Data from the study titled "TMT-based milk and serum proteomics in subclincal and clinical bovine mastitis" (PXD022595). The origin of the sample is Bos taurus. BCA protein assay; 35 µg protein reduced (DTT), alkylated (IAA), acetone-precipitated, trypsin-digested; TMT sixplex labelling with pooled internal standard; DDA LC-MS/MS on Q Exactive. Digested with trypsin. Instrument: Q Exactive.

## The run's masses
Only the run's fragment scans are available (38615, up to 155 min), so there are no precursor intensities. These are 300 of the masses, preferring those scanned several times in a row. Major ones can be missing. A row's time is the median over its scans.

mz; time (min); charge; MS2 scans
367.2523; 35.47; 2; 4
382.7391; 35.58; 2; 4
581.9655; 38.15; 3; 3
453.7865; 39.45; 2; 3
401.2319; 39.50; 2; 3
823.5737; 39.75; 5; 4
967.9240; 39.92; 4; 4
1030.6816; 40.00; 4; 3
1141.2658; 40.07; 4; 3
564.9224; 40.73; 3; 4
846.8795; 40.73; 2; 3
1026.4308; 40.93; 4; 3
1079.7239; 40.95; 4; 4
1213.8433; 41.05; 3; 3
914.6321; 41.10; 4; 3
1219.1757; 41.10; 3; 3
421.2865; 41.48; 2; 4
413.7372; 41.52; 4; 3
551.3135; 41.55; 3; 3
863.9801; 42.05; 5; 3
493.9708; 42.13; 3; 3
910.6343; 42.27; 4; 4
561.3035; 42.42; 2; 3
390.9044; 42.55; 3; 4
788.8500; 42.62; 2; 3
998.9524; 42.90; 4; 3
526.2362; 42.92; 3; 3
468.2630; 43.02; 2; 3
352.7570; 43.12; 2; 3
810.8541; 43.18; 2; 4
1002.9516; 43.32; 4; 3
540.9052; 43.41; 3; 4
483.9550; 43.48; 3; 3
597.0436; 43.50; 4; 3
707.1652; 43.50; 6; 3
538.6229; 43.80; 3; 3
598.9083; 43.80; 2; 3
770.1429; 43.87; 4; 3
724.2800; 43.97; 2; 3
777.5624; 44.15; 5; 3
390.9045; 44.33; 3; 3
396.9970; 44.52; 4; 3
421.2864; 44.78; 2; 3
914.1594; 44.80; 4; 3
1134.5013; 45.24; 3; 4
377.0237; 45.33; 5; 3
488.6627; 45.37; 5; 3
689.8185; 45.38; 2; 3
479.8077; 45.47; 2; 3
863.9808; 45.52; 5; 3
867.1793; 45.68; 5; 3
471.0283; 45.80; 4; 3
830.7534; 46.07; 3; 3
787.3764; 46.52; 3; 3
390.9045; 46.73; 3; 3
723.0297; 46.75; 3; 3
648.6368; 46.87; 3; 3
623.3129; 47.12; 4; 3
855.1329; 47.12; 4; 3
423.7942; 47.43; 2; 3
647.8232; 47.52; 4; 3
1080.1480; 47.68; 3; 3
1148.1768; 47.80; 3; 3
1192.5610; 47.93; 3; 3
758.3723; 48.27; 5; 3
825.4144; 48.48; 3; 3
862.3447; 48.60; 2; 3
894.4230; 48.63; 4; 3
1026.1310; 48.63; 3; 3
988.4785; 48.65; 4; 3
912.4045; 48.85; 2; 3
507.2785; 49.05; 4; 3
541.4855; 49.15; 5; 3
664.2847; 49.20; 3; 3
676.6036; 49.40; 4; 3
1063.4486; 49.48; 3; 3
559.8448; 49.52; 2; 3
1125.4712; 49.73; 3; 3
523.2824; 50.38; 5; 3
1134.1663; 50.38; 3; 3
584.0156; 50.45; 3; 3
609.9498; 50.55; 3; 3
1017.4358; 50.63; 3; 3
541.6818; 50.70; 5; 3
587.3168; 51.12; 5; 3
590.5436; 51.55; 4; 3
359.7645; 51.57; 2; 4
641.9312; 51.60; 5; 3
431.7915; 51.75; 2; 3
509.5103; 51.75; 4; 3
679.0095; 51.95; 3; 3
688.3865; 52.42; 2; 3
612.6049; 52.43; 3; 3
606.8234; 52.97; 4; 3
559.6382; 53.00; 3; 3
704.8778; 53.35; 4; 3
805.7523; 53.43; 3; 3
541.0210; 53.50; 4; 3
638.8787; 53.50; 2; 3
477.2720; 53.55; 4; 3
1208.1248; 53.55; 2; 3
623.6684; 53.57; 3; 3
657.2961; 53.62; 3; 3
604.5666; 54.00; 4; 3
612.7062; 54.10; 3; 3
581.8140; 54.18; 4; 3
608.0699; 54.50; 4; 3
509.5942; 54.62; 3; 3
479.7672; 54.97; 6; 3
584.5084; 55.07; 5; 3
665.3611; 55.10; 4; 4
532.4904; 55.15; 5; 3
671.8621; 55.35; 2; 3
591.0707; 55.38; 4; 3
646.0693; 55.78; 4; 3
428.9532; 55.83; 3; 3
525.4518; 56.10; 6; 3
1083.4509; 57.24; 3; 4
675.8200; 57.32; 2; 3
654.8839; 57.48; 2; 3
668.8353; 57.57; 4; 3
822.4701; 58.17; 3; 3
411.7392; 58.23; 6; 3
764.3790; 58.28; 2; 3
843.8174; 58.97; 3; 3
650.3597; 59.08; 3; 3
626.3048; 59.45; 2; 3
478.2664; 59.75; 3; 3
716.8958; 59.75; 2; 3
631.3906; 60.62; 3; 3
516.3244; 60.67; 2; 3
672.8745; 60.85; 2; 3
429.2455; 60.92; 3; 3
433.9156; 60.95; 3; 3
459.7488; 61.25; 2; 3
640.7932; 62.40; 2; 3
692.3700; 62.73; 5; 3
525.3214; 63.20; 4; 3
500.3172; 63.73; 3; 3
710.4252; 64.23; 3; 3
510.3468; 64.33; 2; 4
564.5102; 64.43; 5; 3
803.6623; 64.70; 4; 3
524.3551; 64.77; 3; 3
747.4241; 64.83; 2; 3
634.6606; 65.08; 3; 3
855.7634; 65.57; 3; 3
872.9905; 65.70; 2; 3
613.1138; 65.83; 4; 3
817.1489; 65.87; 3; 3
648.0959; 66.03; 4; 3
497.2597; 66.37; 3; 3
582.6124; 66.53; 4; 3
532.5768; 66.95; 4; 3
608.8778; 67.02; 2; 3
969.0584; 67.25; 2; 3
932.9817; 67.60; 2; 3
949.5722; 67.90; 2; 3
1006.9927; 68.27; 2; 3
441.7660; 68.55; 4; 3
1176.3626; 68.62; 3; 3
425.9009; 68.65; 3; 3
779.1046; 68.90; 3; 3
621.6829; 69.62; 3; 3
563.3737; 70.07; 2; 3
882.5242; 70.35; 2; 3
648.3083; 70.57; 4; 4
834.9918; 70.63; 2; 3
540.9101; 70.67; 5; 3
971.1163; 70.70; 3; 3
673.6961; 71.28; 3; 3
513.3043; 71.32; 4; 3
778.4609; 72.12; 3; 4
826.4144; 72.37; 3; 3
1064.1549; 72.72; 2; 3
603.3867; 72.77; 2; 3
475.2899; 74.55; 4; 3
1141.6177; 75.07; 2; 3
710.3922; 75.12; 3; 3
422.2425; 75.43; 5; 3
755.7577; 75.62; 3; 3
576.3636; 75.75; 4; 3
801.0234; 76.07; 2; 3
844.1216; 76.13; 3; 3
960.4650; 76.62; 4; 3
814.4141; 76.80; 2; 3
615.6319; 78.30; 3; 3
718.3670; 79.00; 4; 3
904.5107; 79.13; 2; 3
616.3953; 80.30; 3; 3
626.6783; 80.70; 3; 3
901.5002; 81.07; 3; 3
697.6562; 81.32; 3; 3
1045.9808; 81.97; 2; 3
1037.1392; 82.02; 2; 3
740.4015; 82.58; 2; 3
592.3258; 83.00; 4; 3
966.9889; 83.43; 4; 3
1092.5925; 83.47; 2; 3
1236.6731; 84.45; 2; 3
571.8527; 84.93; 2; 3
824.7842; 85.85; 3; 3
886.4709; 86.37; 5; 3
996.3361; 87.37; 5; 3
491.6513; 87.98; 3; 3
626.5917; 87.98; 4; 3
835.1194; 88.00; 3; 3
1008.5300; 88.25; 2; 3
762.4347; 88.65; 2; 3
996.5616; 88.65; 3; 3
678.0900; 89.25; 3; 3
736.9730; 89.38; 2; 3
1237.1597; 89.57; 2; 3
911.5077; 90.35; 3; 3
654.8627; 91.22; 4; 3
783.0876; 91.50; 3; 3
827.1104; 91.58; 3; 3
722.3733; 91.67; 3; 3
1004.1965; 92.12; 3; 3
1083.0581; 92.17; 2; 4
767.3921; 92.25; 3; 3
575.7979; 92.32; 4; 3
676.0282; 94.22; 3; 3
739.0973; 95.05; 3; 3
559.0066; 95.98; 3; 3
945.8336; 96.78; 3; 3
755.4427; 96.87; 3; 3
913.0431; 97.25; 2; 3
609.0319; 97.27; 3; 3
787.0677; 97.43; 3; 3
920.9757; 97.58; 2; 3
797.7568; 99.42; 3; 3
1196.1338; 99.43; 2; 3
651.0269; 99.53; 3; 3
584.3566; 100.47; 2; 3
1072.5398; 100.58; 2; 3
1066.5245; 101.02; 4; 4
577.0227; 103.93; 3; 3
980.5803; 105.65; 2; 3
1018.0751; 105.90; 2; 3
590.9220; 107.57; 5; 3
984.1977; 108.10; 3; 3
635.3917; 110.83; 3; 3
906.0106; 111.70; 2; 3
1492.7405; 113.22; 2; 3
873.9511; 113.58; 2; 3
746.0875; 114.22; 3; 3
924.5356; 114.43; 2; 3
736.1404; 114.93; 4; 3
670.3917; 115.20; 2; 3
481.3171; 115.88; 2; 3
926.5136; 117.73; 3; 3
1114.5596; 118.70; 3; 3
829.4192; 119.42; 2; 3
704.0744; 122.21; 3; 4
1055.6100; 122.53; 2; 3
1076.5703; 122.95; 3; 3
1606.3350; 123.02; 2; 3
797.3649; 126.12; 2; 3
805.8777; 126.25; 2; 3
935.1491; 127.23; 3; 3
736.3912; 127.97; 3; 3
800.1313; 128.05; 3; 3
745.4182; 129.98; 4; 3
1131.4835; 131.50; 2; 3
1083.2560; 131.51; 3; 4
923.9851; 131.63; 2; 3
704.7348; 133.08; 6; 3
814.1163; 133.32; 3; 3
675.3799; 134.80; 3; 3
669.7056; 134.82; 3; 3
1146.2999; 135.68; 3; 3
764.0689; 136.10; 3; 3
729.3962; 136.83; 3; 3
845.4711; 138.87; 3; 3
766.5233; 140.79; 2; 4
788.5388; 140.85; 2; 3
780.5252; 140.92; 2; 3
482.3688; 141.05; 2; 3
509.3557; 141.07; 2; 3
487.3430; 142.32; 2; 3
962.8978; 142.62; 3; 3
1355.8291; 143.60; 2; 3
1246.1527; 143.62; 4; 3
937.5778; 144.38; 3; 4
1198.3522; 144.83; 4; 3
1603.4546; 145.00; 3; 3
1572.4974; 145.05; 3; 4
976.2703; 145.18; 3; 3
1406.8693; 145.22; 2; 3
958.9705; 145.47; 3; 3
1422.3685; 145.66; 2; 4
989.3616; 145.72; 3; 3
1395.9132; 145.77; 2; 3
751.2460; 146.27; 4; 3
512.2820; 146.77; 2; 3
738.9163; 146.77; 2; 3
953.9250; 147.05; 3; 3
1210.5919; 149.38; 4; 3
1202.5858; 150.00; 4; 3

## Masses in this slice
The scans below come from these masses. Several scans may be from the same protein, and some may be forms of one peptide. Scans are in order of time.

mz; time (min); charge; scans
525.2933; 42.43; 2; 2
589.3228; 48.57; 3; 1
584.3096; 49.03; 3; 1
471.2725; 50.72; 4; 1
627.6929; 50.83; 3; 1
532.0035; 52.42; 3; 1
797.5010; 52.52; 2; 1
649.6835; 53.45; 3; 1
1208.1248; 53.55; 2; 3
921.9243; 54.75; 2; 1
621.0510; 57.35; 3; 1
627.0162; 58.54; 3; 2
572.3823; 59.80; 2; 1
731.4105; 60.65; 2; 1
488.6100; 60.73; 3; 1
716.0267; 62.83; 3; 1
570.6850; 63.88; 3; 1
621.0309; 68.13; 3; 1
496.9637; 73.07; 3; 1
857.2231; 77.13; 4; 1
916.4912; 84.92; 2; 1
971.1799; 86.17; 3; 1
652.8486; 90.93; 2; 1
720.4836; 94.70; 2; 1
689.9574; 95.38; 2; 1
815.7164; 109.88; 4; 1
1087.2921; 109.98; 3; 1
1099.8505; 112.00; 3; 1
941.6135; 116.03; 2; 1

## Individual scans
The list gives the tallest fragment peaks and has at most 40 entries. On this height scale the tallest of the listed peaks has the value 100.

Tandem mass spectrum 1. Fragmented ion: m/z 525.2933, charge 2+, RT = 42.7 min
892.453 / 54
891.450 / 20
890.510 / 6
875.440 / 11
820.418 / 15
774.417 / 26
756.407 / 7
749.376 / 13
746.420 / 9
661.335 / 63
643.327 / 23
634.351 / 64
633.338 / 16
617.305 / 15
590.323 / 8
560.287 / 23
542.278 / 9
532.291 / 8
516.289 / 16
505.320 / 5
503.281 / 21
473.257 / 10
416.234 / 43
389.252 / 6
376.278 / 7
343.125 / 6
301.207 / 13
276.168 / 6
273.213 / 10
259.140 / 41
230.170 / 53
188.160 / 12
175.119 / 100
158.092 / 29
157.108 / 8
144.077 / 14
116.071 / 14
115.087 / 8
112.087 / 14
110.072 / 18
Top hit: [TMT6plex]-ADGSTITR - 99%
Protein: IGL@ protein (IGL@, Q3T101)
Peak identities:
imm(R-NH3) 112.087
y1-H2O+ 157.108
y1-NH3+ 158.092
y1+ 175.119
tag ion 230.170
y2-NH3+ 259.140
a1+ 273.213
y2+ 276.168
b1+ 301.207
y3+ 389.252
b2+ 416.234
b3+ 473.257
parent-H2O++ 516.289
a4+ 532.291
b4-H2O+ 542.278
b4+ 560.287
a5+ 633.338
y6+ 634.351
b5-H2O+ 643.327
b5+ 661.335
a6+ 746.420
y7+ 749.376
b6-H2O+ 756.407
b6+ 774.417

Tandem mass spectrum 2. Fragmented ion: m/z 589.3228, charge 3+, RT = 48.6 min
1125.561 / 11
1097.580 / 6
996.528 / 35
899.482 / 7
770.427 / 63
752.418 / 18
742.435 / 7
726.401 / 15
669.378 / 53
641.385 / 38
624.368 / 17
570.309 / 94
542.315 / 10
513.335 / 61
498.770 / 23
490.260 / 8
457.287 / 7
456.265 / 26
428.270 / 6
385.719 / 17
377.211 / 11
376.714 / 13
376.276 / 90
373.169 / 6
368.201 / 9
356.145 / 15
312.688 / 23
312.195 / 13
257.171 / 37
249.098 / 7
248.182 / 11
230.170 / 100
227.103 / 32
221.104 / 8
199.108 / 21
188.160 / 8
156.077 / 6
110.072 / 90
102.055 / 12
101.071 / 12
Top hit: [TMT6plex]-PENVTPEEQHK[TMT6plex] - 99%
Protein: Serpin A3-6 (SERPINA3-6, A2I7N2) (or a close relative)
Peak identities:
imm(Q) 101.071
imm(E) 102.055
imm(H) 110.072
internal TP 199.108
internal PE 227.103
tag ion 230.170
y2++ 257.171
y3-NH3++ 312.688
internal PEE 356.145
y1+ 376.276
y4-H2O++ 376.714
y4-NH3++ 377.211
y4++ 385.719
a2+ 428.270
b2+ 456.265
y6-NH3++ 490.260
y6++ 498.770
y2+ 513.335
a3+ 542.315
b3+ 570.309
y3-NH3+ 624.368
a4+ 641.385
b4+ 669.378
a5+ 742.435
b5-H2O+ 752.418
b5+ 770.427
y5+ 899.482
b7+ 996.528
y7+ 1097.580
b8+ 1125.561

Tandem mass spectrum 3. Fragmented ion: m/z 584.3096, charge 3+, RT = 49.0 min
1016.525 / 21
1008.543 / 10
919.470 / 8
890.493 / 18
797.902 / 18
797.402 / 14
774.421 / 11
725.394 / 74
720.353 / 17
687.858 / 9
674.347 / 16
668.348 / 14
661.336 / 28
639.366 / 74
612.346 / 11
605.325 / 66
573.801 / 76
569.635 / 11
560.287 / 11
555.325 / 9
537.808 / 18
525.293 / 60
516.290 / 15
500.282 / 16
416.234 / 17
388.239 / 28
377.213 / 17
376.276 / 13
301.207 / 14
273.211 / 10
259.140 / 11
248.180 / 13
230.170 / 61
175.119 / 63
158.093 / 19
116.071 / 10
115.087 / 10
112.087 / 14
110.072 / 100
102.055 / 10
Compared with scan 1, the neutral mass is about 701.33 Da heavier. The peaks in common include that scan's b1+, b2+, b4+, b5+, b6+ and y1+.
Top hit: [TMT6plex]-ADGSTITRN[Deamidated]VETTR - 99%
Protein: IGL@ protein (IGL@, Q3T101)
Peak identities:
imm(E) 102.055
imm(R-NH3) 112.087
y1-NH3+ 158.093
y1+ 175.119
tag ion 230.170
y2-NH3+ 259.140
a1+ 273.211
b1+ 301.207
y3+ 377.213
a2+ 388.239
b2+ 416.234
b8++ 516.290
b4+ 560.287
b9++ 573.801
y5+ 605.325
b5+ 661.336
y12++ 668.348
b11++ 687.858
y6+ 720.353
b6+ 774.421

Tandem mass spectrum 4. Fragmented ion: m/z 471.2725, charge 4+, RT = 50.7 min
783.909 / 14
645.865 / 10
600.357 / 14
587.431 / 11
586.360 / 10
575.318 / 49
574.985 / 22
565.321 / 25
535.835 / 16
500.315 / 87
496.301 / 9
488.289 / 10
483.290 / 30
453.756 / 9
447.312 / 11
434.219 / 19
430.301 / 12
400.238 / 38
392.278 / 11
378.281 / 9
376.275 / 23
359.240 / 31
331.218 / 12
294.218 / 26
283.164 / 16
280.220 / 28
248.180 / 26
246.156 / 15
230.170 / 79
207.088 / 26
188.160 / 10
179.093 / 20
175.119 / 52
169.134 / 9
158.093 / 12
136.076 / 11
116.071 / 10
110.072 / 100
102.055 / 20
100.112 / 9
Top hit: [TMT6plex]-K[TMT6plex]IC[Carbamidomethyl]DK[TMT6plex]DVC[Carbamidomethyl]R picked at isotope +1 - 95%
Protein: Complement C3 (LOC528040, E1B805)
Peak identities:
y1-NH3+ 158.093
y1+ 175.119
tag ion 230.170
b1++ 294.218
y3+ 434.219
y5++ 453.756
b6+++ 483.290
b4++ 488.289
b1+ 587.431

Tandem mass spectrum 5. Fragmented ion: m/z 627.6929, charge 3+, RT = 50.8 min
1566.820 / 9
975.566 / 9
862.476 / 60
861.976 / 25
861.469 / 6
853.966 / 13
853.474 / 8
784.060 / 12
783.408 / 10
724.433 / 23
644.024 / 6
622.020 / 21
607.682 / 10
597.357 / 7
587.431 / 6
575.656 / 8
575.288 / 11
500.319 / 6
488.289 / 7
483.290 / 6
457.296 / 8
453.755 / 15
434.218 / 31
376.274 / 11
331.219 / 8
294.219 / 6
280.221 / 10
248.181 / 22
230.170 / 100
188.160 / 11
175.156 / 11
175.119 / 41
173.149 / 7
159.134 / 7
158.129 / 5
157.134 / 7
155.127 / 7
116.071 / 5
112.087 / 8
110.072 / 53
Top hit: [TMT6plex]-K[TMT6plex]IC[Carbamidomethyl]DK[TMT6plex]DVC[Carbamidomethyl]R - 95%
Protein: Complement C3 (LOC528040, E1B805)
Peak identities:
imm(R-NH3) 112.087
y1+ 175.119
tag ion 230.170
b1++ 294.219
y3+ 434.218
y5++ 453.755
b4++ 488.289
b1+ 587.431
parent-NH3+++ 622.020
b6++ 724.433
b8++ 853.966
b4+ 975.566

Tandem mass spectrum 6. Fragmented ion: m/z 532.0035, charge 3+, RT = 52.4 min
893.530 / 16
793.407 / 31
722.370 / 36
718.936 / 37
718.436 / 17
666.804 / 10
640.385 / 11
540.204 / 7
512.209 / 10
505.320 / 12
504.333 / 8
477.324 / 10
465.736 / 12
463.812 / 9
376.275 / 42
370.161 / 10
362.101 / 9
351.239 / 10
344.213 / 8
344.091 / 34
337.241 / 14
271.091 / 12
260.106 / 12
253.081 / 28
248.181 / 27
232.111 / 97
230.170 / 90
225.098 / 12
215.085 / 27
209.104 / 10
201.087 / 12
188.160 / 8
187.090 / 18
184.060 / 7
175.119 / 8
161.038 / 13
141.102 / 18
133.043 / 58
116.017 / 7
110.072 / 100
Top hit: [TMT6plex]-NK[TMT6plex]PGVYTK[TMT6plex] - 90%
Protein: Trypsin (P00761, Sus scrofa), a common contaminant
Peak identities:
tag ion 230.170
b1+ 344.213
b2++ 351.239
y1+ 376.275
y2+ 477.324
y3+ 640.385
y6+ 893.530

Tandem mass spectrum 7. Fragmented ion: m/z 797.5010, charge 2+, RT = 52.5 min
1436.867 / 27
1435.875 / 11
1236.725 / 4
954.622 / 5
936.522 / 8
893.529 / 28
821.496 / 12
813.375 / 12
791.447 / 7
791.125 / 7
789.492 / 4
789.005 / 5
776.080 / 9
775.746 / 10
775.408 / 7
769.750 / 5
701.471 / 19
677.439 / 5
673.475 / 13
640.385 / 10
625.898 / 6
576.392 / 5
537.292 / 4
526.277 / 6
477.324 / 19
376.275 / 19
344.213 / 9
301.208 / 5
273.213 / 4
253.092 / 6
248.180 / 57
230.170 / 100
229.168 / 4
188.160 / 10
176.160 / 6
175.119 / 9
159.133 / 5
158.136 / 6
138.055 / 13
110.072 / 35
Same neutral mass as scan 6, in a different charge state and at about the same time. Shared peaks include that scan's b1+, y1+, y2+, y3+ and y6+.
Top hit: [TMT6plex]-NK[TMT6plex]PGVYTK[TMT6plex] - 99%
Protein: Trypsin (P00761, Sus scrofa), a common contaminant
Peak identities:
tag ion 230.170
b1+ 344.213
y1+ 376.275
y2+ 477.324
y7++ 625.898
y3+ 640.385
a2+ 673.475
b2+ 701.471
y6+ 893.529
b5+ 954.622

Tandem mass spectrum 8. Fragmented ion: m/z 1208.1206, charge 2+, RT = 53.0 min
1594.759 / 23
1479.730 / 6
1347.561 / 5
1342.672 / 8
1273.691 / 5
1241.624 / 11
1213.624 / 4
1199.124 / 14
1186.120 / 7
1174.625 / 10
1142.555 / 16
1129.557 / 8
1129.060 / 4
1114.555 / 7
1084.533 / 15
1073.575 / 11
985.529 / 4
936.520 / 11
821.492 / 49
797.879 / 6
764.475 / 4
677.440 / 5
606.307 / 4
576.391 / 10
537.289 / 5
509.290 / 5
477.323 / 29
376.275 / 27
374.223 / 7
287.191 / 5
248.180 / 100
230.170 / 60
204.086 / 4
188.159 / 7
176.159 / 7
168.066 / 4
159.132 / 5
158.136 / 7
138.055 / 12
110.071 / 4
Top hit: SK[TMT6plex]GSYSC[Carbamidomethyl]EVTHEGSTVTK[TMT6plex] - 90%
Protein: IGL@ protein (IGL@, Q3T101)
Peak identities:
imm(H) 110.071
tag ion 230.170
y1+ 376.275
y2+ 477.323
y3+ 576.391
y4+ 677.440
y5+ 764.475
b12++ 797.879
y6+ 821.492

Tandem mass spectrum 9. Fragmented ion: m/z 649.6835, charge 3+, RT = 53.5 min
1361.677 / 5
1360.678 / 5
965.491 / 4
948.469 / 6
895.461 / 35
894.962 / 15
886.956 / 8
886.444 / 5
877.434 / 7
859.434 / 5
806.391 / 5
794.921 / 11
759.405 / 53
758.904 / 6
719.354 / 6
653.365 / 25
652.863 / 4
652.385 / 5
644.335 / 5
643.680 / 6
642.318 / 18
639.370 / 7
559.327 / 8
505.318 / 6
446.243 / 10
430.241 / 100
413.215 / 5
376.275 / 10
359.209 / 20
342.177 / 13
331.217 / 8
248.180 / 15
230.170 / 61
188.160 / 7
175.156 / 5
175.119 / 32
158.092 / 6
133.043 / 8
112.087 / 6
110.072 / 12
Top hit: [TMT6plex]-ESLC[Carbamidomethyl]SAAK[TMT6plex]PDAPSR - 99%
Protein: Complement C3 (LOC528040, E1B805)
Peak identities:
imm(R-NH3) 112.087
imm(C(cam)) 133.043
y1-NH3+ 158.092
y1+ 175.119
tag ion 230.170
a1+ 331.217
y3-NH3+ 342.177
b1+ 359.209
y4-NH3+ 413.215
y4+ 430.241
b2+ 446.243
b3+ 559.327
y6+ 642.318
parent-H2O+++ 643.680
b8++ 653.365
b4+ 719.354
b10++ 759.405
b11++ 794.921
b5+ 806.391
b6+ 877.434
b13++ 886.956
b7+ 948.469

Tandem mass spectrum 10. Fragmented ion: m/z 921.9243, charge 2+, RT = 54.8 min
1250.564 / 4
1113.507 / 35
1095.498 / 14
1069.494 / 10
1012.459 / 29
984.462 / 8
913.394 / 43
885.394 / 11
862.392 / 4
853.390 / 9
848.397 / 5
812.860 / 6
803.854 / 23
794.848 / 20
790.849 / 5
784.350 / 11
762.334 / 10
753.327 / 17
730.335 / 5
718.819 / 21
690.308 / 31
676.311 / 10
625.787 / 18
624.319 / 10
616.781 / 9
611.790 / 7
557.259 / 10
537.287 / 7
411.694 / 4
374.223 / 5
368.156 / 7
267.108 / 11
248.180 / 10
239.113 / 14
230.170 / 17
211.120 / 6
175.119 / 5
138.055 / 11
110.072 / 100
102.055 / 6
Top hit: [TMT6plex]-GSYSC[Carbamidomethyl]EVTHEGSTVT - 99%
Protein: IGL@ protein (IGL@, Q3T101)
Peak identities:
y1-H2O+ 102.055
imm(H) 110.072
internal TH-CO 211.120
tag ion 230.170
internal TH 239.113
internal HE 267.108
internal THE 368.156
b2+ 374.223
b3+ 537.287
b9-H2O++ 616.781
b4+ 624.319
b9++ 625.787
b10++ 690.308
b11++ 718.819
y7+ 730.335
b12-H2O++ 753.327
b12++ 762.334
b5+ 784.350
b13-H2O++ 803.854
b13++ 812.860
b14-H2O++ 853.390
b14++ 862.392
a6+ 885.394
b6+ 913.394
a7+ 984.462
b7+ 1012.459
b8-H2O+ 1095.498
b8+ 1113.507
b9+ 1250.564

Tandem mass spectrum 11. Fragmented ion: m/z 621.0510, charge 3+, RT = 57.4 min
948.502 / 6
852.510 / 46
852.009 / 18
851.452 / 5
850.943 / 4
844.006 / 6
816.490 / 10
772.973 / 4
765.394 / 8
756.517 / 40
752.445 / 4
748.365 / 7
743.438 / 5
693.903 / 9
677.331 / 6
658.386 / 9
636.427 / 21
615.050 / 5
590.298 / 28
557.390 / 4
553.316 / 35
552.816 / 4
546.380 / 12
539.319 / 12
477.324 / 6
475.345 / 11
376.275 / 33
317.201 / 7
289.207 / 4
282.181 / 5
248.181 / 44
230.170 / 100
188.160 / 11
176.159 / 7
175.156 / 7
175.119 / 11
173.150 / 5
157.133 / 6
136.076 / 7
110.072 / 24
Top hit: [TMT6plex]-SGTDSAK[TMT6plex]PLAVK[TMT6plex] - 99%
Protein: Complement C3 (LOC528040, E1B805)
Peak identities:
tag ion 230.170
internal PLA 282.181
a1+ 289.207
b1+ 317.201
y1+ 376.275
y2+ 475.345
y3+ 546.380
b7++ 553.316
y6++ 557.390
b4+ 590.298
parent-H2O+++ 615.050
y8++ 636.427
b9++ 658.386
b5+ 677.331
b10++ 693.903
b11++ 743.438
b6+ 748.365
y5+ 756.517
y11++ 772.973

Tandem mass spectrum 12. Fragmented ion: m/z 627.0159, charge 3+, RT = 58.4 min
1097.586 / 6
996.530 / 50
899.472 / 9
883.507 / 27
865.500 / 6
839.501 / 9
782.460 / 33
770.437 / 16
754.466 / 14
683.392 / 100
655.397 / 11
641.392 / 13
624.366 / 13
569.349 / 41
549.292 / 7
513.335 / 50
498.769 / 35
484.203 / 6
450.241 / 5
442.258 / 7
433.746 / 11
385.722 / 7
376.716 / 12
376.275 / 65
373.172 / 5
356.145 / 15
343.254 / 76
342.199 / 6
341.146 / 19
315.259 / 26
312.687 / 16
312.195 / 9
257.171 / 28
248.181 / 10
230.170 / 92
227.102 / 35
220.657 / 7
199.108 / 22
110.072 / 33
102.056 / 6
Relative to scan 2, this peptide measures about 113.08 Da heavier. Recurring here: that scan's y1+, y2+, y2++, y4++, y5+, y6++ and y7+. Moved by the same mass: scan 2's b2+ to 569.349 (b3+ here), b3+ to 683.392 (b4+ here), b4+ to 782.460 (b5+ here), b5+ to 883.507 (b6+ here).
Top hit: [TMT6plex]-LPENVTPEEQHK[TMT6plex] - 99%
Protein: Serpin A3-6 (SERPINA3-6, A2I7N2) (or a close relative)
Peak identities:
imm(E) 102.056
imm(H) 110.072
internal TP 199.108
internal PE 227.102
tag ion 230.170
y2++ 257.171
y3-NH3++ 312.687
a1+ 315.259
internal PEN 341.146
b1+ 343.254
internal PEE 356.145
y1+ 376.275
y4-H2O++ 376.716
y4++ 385.722
y5++ 450.241
internal PEEQ 484.203
y6++ 498.769
y2+ 513.335
y7++ 549.292
b3+ 569.349
y3-NH3+ 624.366
y3+ 641.392
a4+ 655.397
b4+ 683.392
a5+ 754.466
y4+ 770.437
b5+ 782.460
b6-H2O+ 865.500
b6+ 883.507
y5+ 899.472
y6+ 996.530
y7+ 1097.586

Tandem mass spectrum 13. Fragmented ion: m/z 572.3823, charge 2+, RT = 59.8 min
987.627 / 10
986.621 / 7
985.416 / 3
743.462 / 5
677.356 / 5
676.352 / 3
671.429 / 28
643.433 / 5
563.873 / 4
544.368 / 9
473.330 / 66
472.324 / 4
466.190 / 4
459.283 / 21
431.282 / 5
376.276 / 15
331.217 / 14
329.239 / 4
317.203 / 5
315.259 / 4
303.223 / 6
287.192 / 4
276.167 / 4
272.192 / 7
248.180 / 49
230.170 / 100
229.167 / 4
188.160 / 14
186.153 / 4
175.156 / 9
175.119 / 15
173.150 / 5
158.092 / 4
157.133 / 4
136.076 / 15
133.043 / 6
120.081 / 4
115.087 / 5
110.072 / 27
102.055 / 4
Top hit: [TMT6plex]-ALSVAPK[TMT6plex] - 35%; else [TMT6plex]-AASLVPK[TMT6plex] - 30%; else [TMT6plex]-LTGIGPK[TMT6plex] - 30%
The fragments do not clearly separate these candidates.
Protein: Alpha-protein kinase 2 (ALPK2, F1MKY9), if the peptide is right
Peak identities (top candidate):
tag ion 230.170
y1+ 376.276
y2+ 473.330
y3+ 544.368
y4+ 643.433
b5+ 671.429

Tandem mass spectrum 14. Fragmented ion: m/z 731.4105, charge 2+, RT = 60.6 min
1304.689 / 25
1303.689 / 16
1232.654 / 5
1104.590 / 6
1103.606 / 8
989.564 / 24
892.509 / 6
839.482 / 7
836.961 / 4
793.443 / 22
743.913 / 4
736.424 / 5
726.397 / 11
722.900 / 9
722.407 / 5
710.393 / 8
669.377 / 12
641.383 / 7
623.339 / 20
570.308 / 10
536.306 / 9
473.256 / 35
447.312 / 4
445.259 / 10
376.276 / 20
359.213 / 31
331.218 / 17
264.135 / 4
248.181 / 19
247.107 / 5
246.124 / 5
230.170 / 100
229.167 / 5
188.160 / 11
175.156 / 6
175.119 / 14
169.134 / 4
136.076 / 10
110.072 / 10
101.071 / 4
Top hit: [TMT6plex]-ENPVGLSC[Carbamidomethyl]K[TMT6plex] - 99%
Protein: Complement C3 (LOC528040, E1B805)
Peak identities:
tag ion 230.170
a1+ 331.218
b1+ 359.213
y1+ 376.276
a2+ 445.259
b2+ 473.256
y2+ 536.306
b3+ 570.308
y3+ 623.339
a4+ 641.383
b4+ 669.377
parent-H2O++ 722.407
parent-NH3++ 722.900
b5+ 726.397
y4+ 736.424
y5+ 793.443
b6+ 839.482
y6+ 892.509
y7+ 989.564
y8+ 1103.606

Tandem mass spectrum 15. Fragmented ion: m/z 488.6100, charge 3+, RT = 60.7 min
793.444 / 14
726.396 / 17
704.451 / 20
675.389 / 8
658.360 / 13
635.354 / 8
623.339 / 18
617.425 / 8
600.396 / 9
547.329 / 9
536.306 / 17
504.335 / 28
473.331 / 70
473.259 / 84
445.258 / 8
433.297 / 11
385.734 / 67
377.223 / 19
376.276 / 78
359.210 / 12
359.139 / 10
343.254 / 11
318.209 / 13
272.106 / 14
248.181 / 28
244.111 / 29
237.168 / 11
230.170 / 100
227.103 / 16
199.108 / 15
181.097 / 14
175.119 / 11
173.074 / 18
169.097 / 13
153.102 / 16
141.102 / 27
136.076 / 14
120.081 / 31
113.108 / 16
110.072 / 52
Top hit: [TMT6plex]-ENPVGLSC[Carbamidomethyl]K[TMT6plex] picked at isotope +2 - 99%
Protein: Complement C3 (LOC528040, E1B805)
Peak identities:
tag ion 230.170
b1+ 359.210
y1+ 376.276
a2+ 445.258
b2+ 473.259
y2+ 536.306
y3+ 623.339
b5+ 726.396
y5+ 793.444

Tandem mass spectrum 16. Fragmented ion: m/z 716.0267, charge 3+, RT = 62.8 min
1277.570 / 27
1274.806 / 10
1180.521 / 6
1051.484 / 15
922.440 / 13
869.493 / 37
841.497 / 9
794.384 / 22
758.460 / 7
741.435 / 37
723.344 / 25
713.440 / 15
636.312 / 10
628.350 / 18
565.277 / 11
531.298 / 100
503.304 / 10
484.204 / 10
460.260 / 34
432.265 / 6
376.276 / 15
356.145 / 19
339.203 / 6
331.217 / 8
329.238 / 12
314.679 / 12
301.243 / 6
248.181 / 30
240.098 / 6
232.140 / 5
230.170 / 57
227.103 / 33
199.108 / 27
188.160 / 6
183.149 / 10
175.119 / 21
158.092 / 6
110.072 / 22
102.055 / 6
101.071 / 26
Top hit: [TMT6plex]-TEAPIQPEEQASASMTAR - 99%
Protein: Complement C3 (LOC528040, E1B805)
Peak identities:
imm(Q) 101.071
imm(E) 102.055
y1-NH3+ 158.092
y1+ 175.119
internal PE-CO 199.108
internal PE 227.103
tag ion 230.170
b1+ 331.217
internal PIQ 339.203
internal PEE 356.145
a2+ 432.265
b2+ 460.260
internal QPEE 484.204
a3+ 503.304
b3+ 531.298
y5+ 565.277
b4+ 628.350
y6+ 636.312
a5+ 713.440
y7+ 723.344
b5+ 741.435
y8+ 794.384
a6+ 841.497
b6+ 869.493
y9+ 922.440
y10+ 1051.484
y11+ 1180.521
y12+ 1277.570

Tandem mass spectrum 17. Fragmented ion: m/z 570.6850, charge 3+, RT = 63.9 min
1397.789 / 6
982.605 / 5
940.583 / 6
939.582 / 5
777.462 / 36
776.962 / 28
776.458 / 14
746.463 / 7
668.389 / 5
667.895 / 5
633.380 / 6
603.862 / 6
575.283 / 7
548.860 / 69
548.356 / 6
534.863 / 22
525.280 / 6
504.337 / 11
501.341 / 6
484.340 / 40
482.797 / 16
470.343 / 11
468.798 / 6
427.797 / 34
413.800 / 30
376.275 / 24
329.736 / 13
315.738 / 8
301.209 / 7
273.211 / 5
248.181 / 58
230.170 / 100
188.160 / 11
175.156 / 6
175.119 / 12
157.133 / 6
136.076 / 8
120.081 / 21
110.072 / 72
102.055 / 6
Top hit: [TMT6plex]-FK[TMT6plex]TELEQK[TMT6plex] - 90%
Protein: Complement C3 (LOC528040, E1B805)
Peak identities:
imm(E) 102.055
imm(F) 120.081
tag ion 230.170
y1+ 376.275
b4++ 482.797
y2+ 504.337
b6++ 603.862
y3+ 633.380
b7++ 667.895
y4+ 746.463

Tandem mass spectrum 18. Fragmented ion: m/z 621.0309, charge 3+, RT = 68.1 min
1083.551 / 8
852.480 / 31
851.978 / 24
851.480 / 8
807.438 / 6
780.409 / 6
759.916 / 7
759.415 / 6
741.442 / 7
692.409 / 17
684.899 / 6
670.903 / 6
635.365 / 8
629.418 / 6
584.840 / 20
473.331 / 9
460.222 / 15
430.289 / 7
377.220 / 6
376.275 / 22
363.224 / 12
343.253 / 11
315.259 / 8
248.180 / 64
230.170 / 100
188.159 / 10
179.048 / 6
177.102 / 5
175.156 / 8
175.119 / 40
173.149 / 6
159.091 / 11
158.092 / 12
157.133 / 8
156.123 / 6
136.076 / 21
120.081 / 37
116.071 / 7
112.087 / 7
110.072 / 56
Top hit: [TMT6plex]-LSHK[TMT6plex]EDTVLGFR picked at isotope +1 - 99%
Protein: Complement C3 (LOC528040, E1B805)
Peak identities:
imm(H) 110.072
imm(R-NH3) 112.087
imm(F) 120.081
y1-NH3+ 158.092
y1+ 175.119
tag ion 230.170
a1+ 315.259
b1+ 343.253
b2+ 430.289
b6++ 584.840
b7++ 635.365
b8++ 684.899
y6+ 692.409
b9++ 741.442
y11++ 759.415
y11++ isotope 759.916
y7+ 807.438

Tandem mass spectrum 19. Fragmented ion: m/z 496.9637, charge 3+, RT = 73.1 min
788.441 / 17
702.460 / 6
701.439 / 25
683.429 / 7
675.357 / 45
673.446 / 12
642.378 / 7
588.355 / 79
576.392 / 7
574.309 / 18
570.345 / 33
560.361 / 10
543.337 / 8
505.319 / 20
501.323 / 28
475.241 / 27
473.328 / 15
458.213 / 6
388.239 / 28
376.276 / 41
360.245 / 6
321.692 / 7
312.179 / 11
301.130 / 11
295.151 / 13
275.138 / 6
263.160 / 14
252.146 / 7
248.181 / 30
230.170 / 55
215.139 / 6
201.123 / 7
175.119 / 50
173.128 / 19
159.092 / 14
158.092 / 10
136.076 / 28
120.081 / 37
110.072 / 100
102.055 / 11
Top hit: [TMT6plex]-GTISILTVYHR - 99%
Protein: Complement C3 (LOC528040, E1B805)
Peak identities:
imm(H) 110.072
imm(Y) 136.076
y1-NH3+ 158.092
internal IS-CO 173.128
y1+ 175.119
internal IS 201.123
internal TI 215.139
tag ion 230.170
y2-NH3+ 295.151
internal YH 301.130
y2+ 312.179
a2+ 360.245
b2+ 388.239
y3-NH3+ 458.213
a3+ 473.328
y3+ 475.241
b3+ 501.323
a4+ 560.361
b4-H2O+ 570.345
y4+ 574.309
b4+ 588.355
a5+ 673.446
y5+ 675.357
b5-H2O+ 683.429
b5+ 701.439
y6+ 788.441

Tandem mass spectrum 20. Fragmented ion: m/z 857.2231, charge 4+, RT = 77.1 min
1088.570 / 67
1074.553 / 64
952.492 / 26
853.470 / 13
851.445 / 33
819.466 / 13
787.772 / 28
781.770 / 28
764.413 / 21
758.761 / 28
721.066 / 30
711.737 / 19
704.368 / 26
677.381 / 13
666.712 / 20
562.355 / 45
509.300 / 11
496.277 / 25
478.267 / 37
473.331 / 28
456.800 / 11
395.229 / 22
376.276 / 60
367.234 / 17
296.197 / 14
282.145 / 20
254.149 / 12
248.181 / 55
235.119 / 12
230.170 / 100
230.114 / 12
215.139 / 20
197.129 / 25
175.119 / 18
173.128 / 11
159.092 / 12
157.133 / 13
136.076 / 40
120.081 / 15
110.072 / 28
Top hit: [TMT6plex]-ASK[TMT6plex]QSNSK[TMT6plex]YAASSYLSLTSSDWK[TMT6plex] - 90%
Protein: IGL@ protein (IGL@, Q3T101)
Peak identities:
imm(Y) 136.076
imm(W) 159.092
internal AAS 230.114
tag ion 230.170
y1+ 376.276
y2+ 562.355
b13+++ 666.712
y3+ 677.381
b14+++ 721.066
b15+++ 758.761
y4+ 764.413
b16+++ 787.772
y5+ 851.445
y6+ 952.492

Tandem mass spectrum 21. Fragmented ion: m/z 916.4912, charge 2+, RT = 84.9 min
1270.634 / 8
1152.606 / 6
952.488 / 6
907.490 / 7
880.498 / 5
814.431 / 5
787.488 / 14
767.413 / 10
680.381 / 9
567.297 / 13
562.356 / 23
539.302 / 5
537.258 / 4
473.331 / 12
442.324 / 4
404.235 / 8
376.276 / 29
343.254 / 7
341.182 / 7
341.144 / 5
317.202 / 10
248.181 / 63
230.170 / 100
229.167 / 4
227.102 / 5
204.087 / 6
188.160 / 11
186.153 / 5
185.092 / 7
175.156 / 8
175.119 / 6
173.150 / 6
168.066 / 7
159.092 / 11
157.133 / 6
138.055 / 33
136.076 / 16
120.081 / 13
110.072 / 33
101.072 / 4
Against scan 20, the neutral mass is about 1593.90 Da lighter. Recurring here: scan 20's y1+, y2+ and y6+.
Top hit: [TMT6plex]-SSYLSLTSSDWK[TMT6plex] - 99%
Protein: IGL@ protein (IGL@, Q3T101)
Peak identities:
imm(Y) 136.076
imm(W) 159.092
tag ion 230.170
b1+ 317.202
y1+ 376.276
b2+ 404.235
a3+ 539.302
y2+ 562.356
b3+ 567.297
b4+ 680.381
b5+ 767.413
b6+ 880.498
parent-H2O++ 907.490
y6+ 952.488
y8+ 1152.606
b10+ 1270.634

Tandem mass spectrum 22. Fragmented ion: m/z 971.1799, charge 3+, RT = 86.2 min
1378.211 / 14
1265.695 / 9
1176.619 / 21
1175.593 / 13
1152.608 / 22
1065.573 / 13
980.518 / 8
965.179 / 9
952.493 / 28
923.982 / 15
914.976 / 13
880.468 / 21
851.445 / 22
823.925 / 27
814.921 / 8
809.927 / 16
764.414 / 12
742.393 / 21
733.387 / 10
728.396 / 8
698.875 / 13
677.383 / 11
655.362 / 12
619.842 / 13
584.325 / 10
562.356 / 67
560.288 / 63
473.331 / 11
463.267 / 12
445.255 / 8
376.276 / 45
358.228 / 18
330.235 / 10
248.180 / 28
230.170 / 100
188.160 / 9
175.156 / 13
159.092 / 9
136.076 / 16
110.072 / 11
Relative to scan 20, the neutral mass is about 514.35 Da lighter. Shared peaks include scan 20's y1+, y2+, y3+, y4+, y5+ and y6+.
Top hit: [TMT6plex]-QSN[Deamidated]SK[TMT6plex]YAASSYLSLTSSDWK[TMT6plex] - 98%
Protein: IGL@ protein (IGL@, Q3T101)
Peak identities:
imm(Y) 136.076
imm(W) 159.092
tag ion 230.170
a1+ 330.235
b1+ 358.228
y1+ 376.276
b3+ 560.288
y2+ 562.356
b6++ 584.325
b7++ 619.842
b8++ 655.362
y3+ 677.383
b9++ 698.875
b10-H2O++ 733.387
b10++ 742.393
y4+ 764.414
b11-H2O++ 814.921
b11++ 823.925
y5+ 851.445
b12++ 880.468
b13-H2O++ 914.976
b13++ 923.982
y6+ 952.493
parent-H2O+++ 965.179
b14++ 980.518
y7+ 1065.573
y8+ 1152.608
b18++ 1175.593
y17++ 1176.619
y9+ 1265.695

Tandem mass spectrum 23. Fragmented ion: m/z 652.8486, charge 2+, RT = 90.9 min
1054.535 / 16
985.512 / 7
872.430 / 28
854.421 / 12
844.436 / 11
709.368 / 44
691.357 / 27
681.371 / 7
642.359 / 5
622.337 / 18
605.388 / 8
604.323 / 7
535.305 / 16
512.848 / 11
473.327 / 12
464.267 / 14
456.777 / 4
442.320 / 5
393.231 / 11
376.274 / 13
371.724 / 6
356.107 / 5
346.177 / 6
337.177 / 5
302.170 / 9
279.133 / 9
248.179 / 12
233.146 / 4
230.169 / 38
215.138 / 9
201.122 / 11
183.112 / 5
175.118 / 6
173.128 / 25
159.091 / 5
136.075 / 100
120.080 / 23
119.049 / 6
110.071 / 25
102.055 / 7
Top hit: [TMT6plex]-YAASSYLSLT - 99%
Protein: IGL@ protein (IGL@, Q3T101)
Peak identities:
y1-H2O+ 102.055
imm(Y) 136.075
internal LS-CO 173.128
internal LS-H2O 183.112
internal LS 201.122
y2-H2O+ 215.138
tag ion 230.169
y2+ 233.146
y3-H2O+ 302.170
b1+ 393.231
b2+ 464.267
b3+ 535.305
b4-H2O+ 604.323
b4+ 622.337
a5+ 681.371
b5-H2O+ 691.357
b5+ 709.368
a6+ 844.436
b6-H2O+ 854.421
b6+ 872.430
b7+ 985.512
b8-H2O+ 1054.535

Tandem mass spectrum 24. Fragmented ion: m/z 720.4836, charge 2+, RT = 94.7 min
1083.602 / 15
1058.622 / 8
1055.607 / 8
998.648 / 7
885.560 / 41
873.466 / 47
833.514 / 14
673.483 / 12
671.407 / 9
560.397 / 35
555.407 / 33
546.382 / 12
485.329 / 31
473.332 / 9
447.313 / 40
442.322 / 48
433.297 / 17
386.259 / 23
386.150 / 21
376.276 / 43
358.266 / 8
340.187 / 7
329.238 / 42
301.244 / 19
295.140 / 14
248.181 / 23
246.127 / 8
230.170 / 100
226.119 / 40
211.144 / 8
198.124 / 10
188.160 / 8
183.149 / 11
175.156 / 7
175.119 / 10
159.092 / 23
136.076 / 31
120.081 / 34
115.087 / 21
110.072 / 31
Top hit: [TMT6plex]-VLLPLEIGK[TMT6plex] - 99%
Protein: Complement C3 (LOC528040, E1B805)
Peak identities:
tag ion 230.170
a1+ 301.244
b1+ 329.238
internal PLE 340.187
y1-H2O+ 358.266
y1+ 376.276
y2+ 433.297
b2+ 442.322
y3+ 546.382
b3+ 555.407
y6+ 885.560
y7+ 998.648

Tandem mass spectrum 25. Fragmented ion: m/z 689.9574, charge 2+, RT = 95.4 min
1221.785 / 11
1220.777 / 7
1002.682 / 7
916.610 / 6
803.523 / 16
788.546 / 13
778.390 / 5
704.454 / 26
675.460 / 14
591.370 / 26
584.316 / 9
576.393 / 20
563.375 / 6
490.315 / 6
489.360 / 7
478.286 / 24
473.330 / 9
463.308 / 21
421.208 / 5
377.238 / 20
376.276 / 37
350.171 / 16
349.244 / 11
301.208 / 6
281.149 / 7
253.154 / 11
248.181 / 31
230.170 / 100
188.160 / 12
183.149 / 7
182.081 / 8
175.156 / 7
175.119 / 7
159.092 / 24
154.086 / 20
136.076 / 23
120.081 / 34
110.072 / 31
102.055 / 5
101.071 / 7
Top hit: [TMT6plex]-FTILVLSK[TMT6plex] - 99%
Protein: Complement C3 (LOC528040, E1B805)
Peak identities:
imm(F) 120.081
tag ion 230.170
a1+ 349.244
y1+ 376.276
b1+ 377.238
y2+ 463.308
b2+ 478.286
a3+ 563.375
y3+ 576.393
b3+ 591.370
y4+ 675.460
b4+ 704.454
y5+ 788.546
b5+ 803.523
b6+ 916.610
y7+ 1002.682

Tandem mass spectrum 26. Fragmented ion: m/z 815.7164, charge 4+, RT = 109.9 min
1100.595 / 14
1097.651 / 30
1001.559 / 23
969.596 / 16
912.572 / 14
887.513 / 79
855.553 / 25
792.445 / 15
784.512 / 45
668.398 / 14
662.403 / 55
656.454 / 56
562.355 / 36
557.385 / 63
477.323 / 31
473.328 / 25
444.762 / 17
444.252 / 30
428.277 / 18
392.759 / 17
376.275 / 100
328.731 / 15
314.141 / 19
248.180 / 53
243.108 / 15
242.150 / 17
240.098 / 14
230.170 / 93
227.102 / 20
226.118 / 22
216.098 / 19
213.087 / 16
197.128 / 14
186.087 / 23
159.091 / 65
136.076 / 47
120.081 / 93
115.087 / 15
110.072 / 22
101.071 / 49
Top hit: [TMT6plex]-TLLVQAGGQIEQISQSFLLNPQGQTK[TMT6plex] picked at isotope +3 - 90%
Protein: Complement C3 (LOC528040, E1B805)
Peak identities:
imm(Q) 101.071
imm(F) 120.081
internal GQ 186.087
internal SQ 216.098
internal PQ 226.118
tag ion 230.170
internal QI 242.150
internal GGQ 243.108
y1+ 376.275
y2+ 477.323
b3+ 557.385
b4+ 656.454
y4+ 662.403
b5+ 784.512
b6+ 855.553
y6+ 887.513
b7+ 912.572
b8+ 969.596
y7+ 1001.559
b9+ 1097.651

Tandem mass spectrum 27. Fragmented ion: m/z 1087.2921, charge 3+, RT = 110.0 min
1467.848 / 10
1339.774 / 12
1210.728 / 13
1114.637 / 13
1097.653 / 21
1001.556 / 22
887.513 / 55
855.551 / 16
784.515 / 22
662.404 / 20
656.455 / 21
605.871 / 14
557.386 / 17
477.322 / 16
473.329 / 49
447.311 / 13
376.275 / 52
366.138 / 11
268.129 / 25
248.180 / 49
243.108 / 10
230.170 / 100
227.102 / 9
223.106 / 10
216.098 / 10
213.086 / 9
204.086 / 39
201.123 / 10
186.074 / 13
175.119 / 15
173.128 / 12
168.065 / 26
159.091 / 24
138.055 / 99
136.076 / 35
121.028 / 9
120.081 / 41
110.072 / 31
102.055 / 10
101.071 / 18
Top hit: [TMT6plex]-TLLVQAGGQIEQISQSFLLNPQGQTK[TMT6plex] picked at isotope +3 - 98%
Protein: Complement C3 (LOC528040, E1B805)
Peak identities:
imm(Q) 101.071
imm(E) 102.055
imm(F) 120.081
tag ion 230.170
internal GGQ 243.108
y1+ 376.275
y2+ 477.322
b3+ 557.386
b4+ 656.455
y4+ 662.404
b5+ 784.515
b6+ 855.551
y6+ 887.513
y7+ 1001.556
b9+ 1097.653
y8+ 1114.637
b10+ 1210.728
b11+ 1339.774
b12+ 1467.848

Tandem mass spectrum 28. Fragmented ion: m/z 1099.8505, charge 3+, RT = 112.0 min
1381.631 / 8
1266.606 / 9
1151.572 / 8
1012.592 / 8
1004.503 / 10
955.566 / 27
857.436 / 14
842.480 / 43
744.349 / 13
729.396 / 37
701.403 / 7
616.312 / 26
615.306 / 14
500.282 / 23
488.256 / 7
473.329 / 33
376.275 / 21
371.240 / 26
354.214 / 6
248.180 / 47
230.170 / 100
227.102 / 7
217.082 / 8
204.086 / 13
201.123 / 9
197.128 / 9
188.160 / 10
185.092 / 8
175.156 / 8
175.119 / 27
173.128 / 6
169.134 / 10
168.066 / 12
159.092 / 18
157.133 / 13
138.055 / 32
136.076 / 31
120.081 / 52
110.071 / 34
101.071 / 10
Top hit: [TMT6plex]-EEQLLLGTTDEDDDLDDFFLEDEPVR - 99%
Protein: Complement C3 (LOC528040, E1B805)
Peak identities:
imm(Q) 101.071
imm(F) 120.081
internal PV-CO 169.134
y1+ 175.119
internal PV 197.128
internal TD 217.082
internal EP 227.102
tag ion 230.170
y3-NH3+ 354.214
y3+ 371.240
b2+ 488.256
y4+ 500.282
y5+ 615.306
b3+ 616.312
a4+ 701.403
b4+ 729.396
y6+ 744.349
b5+ 842.480
y7+ 857.436
b6+ 955.566
y8+ 1004.503
b7+ 1012.592
y9+ 1151.572
y10+ 1266.606
y11+ 1381.631

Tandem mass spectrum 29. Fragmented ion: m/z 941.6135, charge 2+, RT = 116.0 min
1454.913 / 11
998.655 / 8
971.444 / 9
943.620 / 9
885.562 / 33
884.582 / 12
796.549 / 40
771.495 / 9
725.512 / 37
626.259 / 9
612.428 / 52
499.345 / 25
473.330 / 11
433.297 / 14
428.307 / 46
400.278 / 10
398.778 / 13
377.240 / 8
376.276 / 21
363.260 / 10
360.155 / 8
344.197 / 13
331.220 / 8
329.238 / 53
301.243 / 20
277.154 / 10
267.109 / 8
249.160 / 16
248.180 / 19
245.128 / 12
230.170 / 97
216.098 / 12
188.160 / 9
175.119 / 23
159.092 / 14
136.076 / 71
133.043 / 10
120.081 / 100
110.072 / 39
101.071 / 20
Relative to scan 24, the neutral mass is about 442.26 Da heavier. The peaks in common include scan 24's b1+, y1+, y2+, y6+ and y7+. Shifted by that mass: scan 24's b2+ to 884.582 (b6+ here).
Top hit: [TMT6plex]-VVPFVLLPLEIGK[TMT6plex] - 99%
Protein: Complement C3 (LOC528040, E1B805)
Peak identities:
imm(F) 120.081
tag ion 230.170
a1+ 301.243
b1+ 329.238
internal VPF 344.197
y1+ 376.276
b2+ 428.307
y2+ 433.297
b5+ 771.495
b6+ 884.582
y6+ 885.562
y7+ 998.655
y11+ 1454.913

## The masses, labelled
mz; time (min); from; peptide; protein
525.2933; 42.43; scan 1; [TMT6plex]-ADGSTITR; IGL@
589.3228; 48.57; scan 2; [TMT6plex]-PENVTPEEQHK[TMT6plex]; SERPINA3-6 (or a close relative)
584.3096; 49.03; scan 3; [TMT6plex]-ADGSTITRN[Deamidated]VETTR; IGL@
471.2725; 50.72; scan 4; [TMT6plex]-K[TMT6plex]IC[Carbamidomethyl]DK[TMT6plex]DVC[Carbamidomethyl]R picked at isotope +1; Complement C3 (E1B805)
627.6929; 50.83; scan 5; [TMT6plex]-K[TMT6plex]IC[Carbamidomethyl]DK[TMT6plex]DVC[Carbamidomethyl]R; Complement C3 (E1B805)
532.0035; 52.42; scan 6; [TMT6plex]-NK[TMT6plex]PGVYTK[TMT6plex]; Trypsin (P00761) of Sus scrofa, a contaminant
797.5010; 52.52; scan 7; [TMT6plex]-NK[TMT6plex]PGVYTK[TMT6plex]; Trypsin (P00761) of Sus scrofa, a contaminant
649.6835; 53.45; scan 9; [TMT6plex]-ESLC[Carbamidomethyl]SAAK[TMT6plex]PDAPSR; Complement C3 (E1B805)
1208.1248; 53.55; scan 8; SK[TMT6plex]GSYSC[Carbamidomethyl]EVTHEGSTVTK[TMT6plex]; IGL@
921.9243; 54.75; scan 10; [TMT6plex]-GSYSC[Carbamidomethyl]EVTHEGSTVT; IGL@
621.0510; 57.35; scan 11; [TMT6plex]-SGTDSAK[TMT6plex]PLAVK[TMT6plex]; Complement C3 (E1B805)
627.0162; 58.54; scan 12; [TMT6plex]-LPENVTPEEQHK[TMT6plex]; SERPINA3-6 (or a close relative)
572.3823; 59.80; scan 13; [TMT6plex]-ALSVAPK[TMT6plex] (only a guess); ALPK2, if the peptide is right
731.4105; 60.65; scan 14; [TMT6plex]-ENPVGLSC[Carbamidomethyl]K[TMT6plex]; Complement C3 (E1B805)
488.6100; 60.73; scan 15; [TMT6plex]-ENPVGLSC[Carbamidomethyl]K[TMT6plex] picked at isotope +2; Complement C3 (E1B805)
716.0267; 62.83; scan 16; [TMT6plex]-TEAPIQPEEQASASMTAR; Complement C3 (E1B805)
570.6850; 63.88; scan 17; [TMT6plex]-FK[TMT6plex]TELEQK[TMT6plex]; Complement C3 (E1B805)
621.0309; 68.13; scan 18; [TMT6plex]-LSHK[TMT6plex]EDTVLGFR picked at isotope +1; Complement C3 (E1B805)
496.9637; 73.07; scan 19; [TMT6plex]-GTISILTVYHR; Complement C3 (E1B805)
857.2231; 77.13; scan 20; [TMT6plex]-ASK[TMT6plex]QSNSK[TMT6plex]YAASSYLSLTSSDWK[TMT6plex]; IGL@
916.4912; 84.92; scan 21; [TMT6plex]-SSYLSLTSSDWK[TMT6plex]; IGL@
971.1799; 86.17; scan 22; [TMT6plex]-QSN[Deamidated]SK[TMT6plex]YAASSYLSLTSSDWK[TMT6plex]; IGL@
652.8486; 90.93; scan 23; [TMT6plex]-YAASSYLSLT; IGL@
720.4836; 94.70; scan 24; [TMT6plex]-VLLPLEIGK[TMT6plex]; Complement C3 (E1B805)
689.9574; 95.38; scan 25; [TMT6plex]-FTILVLSK[TMT6plex]; Complement C3 (E1B805)
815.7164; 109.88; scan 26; [TMT6plex]-TLLVQAGGQIEQISQSFLLNPQGQTK[TMT6plex] picked at isotope +3; Complement C3 (E1B805)
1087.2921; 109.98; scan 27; [TMT6plex]-TLLVQAGGQIEQISQSFLLNPQGQTK[TMT6plex] picked at isotope +3; Complement C3 (E1B805)
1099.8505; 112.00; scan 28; [TMT6plex]-EEQLLLGTTDEDDDLDDFFLEDEPVR; Complement C3 (E1B805)
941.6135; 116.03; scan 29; [TMT6plex]-VVPFVLLPLEIGK[TMT6plex]; Complement C3 (E1B805)

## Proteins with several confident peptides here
- Scans 1, 3, 8, 10, 20, 21, 22 and 23: 8 peptides of IGL@ protein (IGL@, Q3T101). These scans cover residues 173-227 of its 235 residues.
- Scans 2 and 12: 2 peptides of Serpin A3-6 (SERPINA3-6, A2I7N2). These scans cover residues 26-37 of its 414 residues. Each could also come from a close relative.
- Scans 4, 5, 9, 11, 14, 15, 16, 17, 18, 19, 24, 25, 26, 27, 28 and 29: 13 peptides of Complement C3 (LOC528040, E1B805). These scans cover residues 425-442, 488-495, 688-695, 703-711, 743-768, 872-885, 897-909, 928-953, 1342-1352, 1450-1461, 1503-1511 and 1573-1584 of its 1662 residues.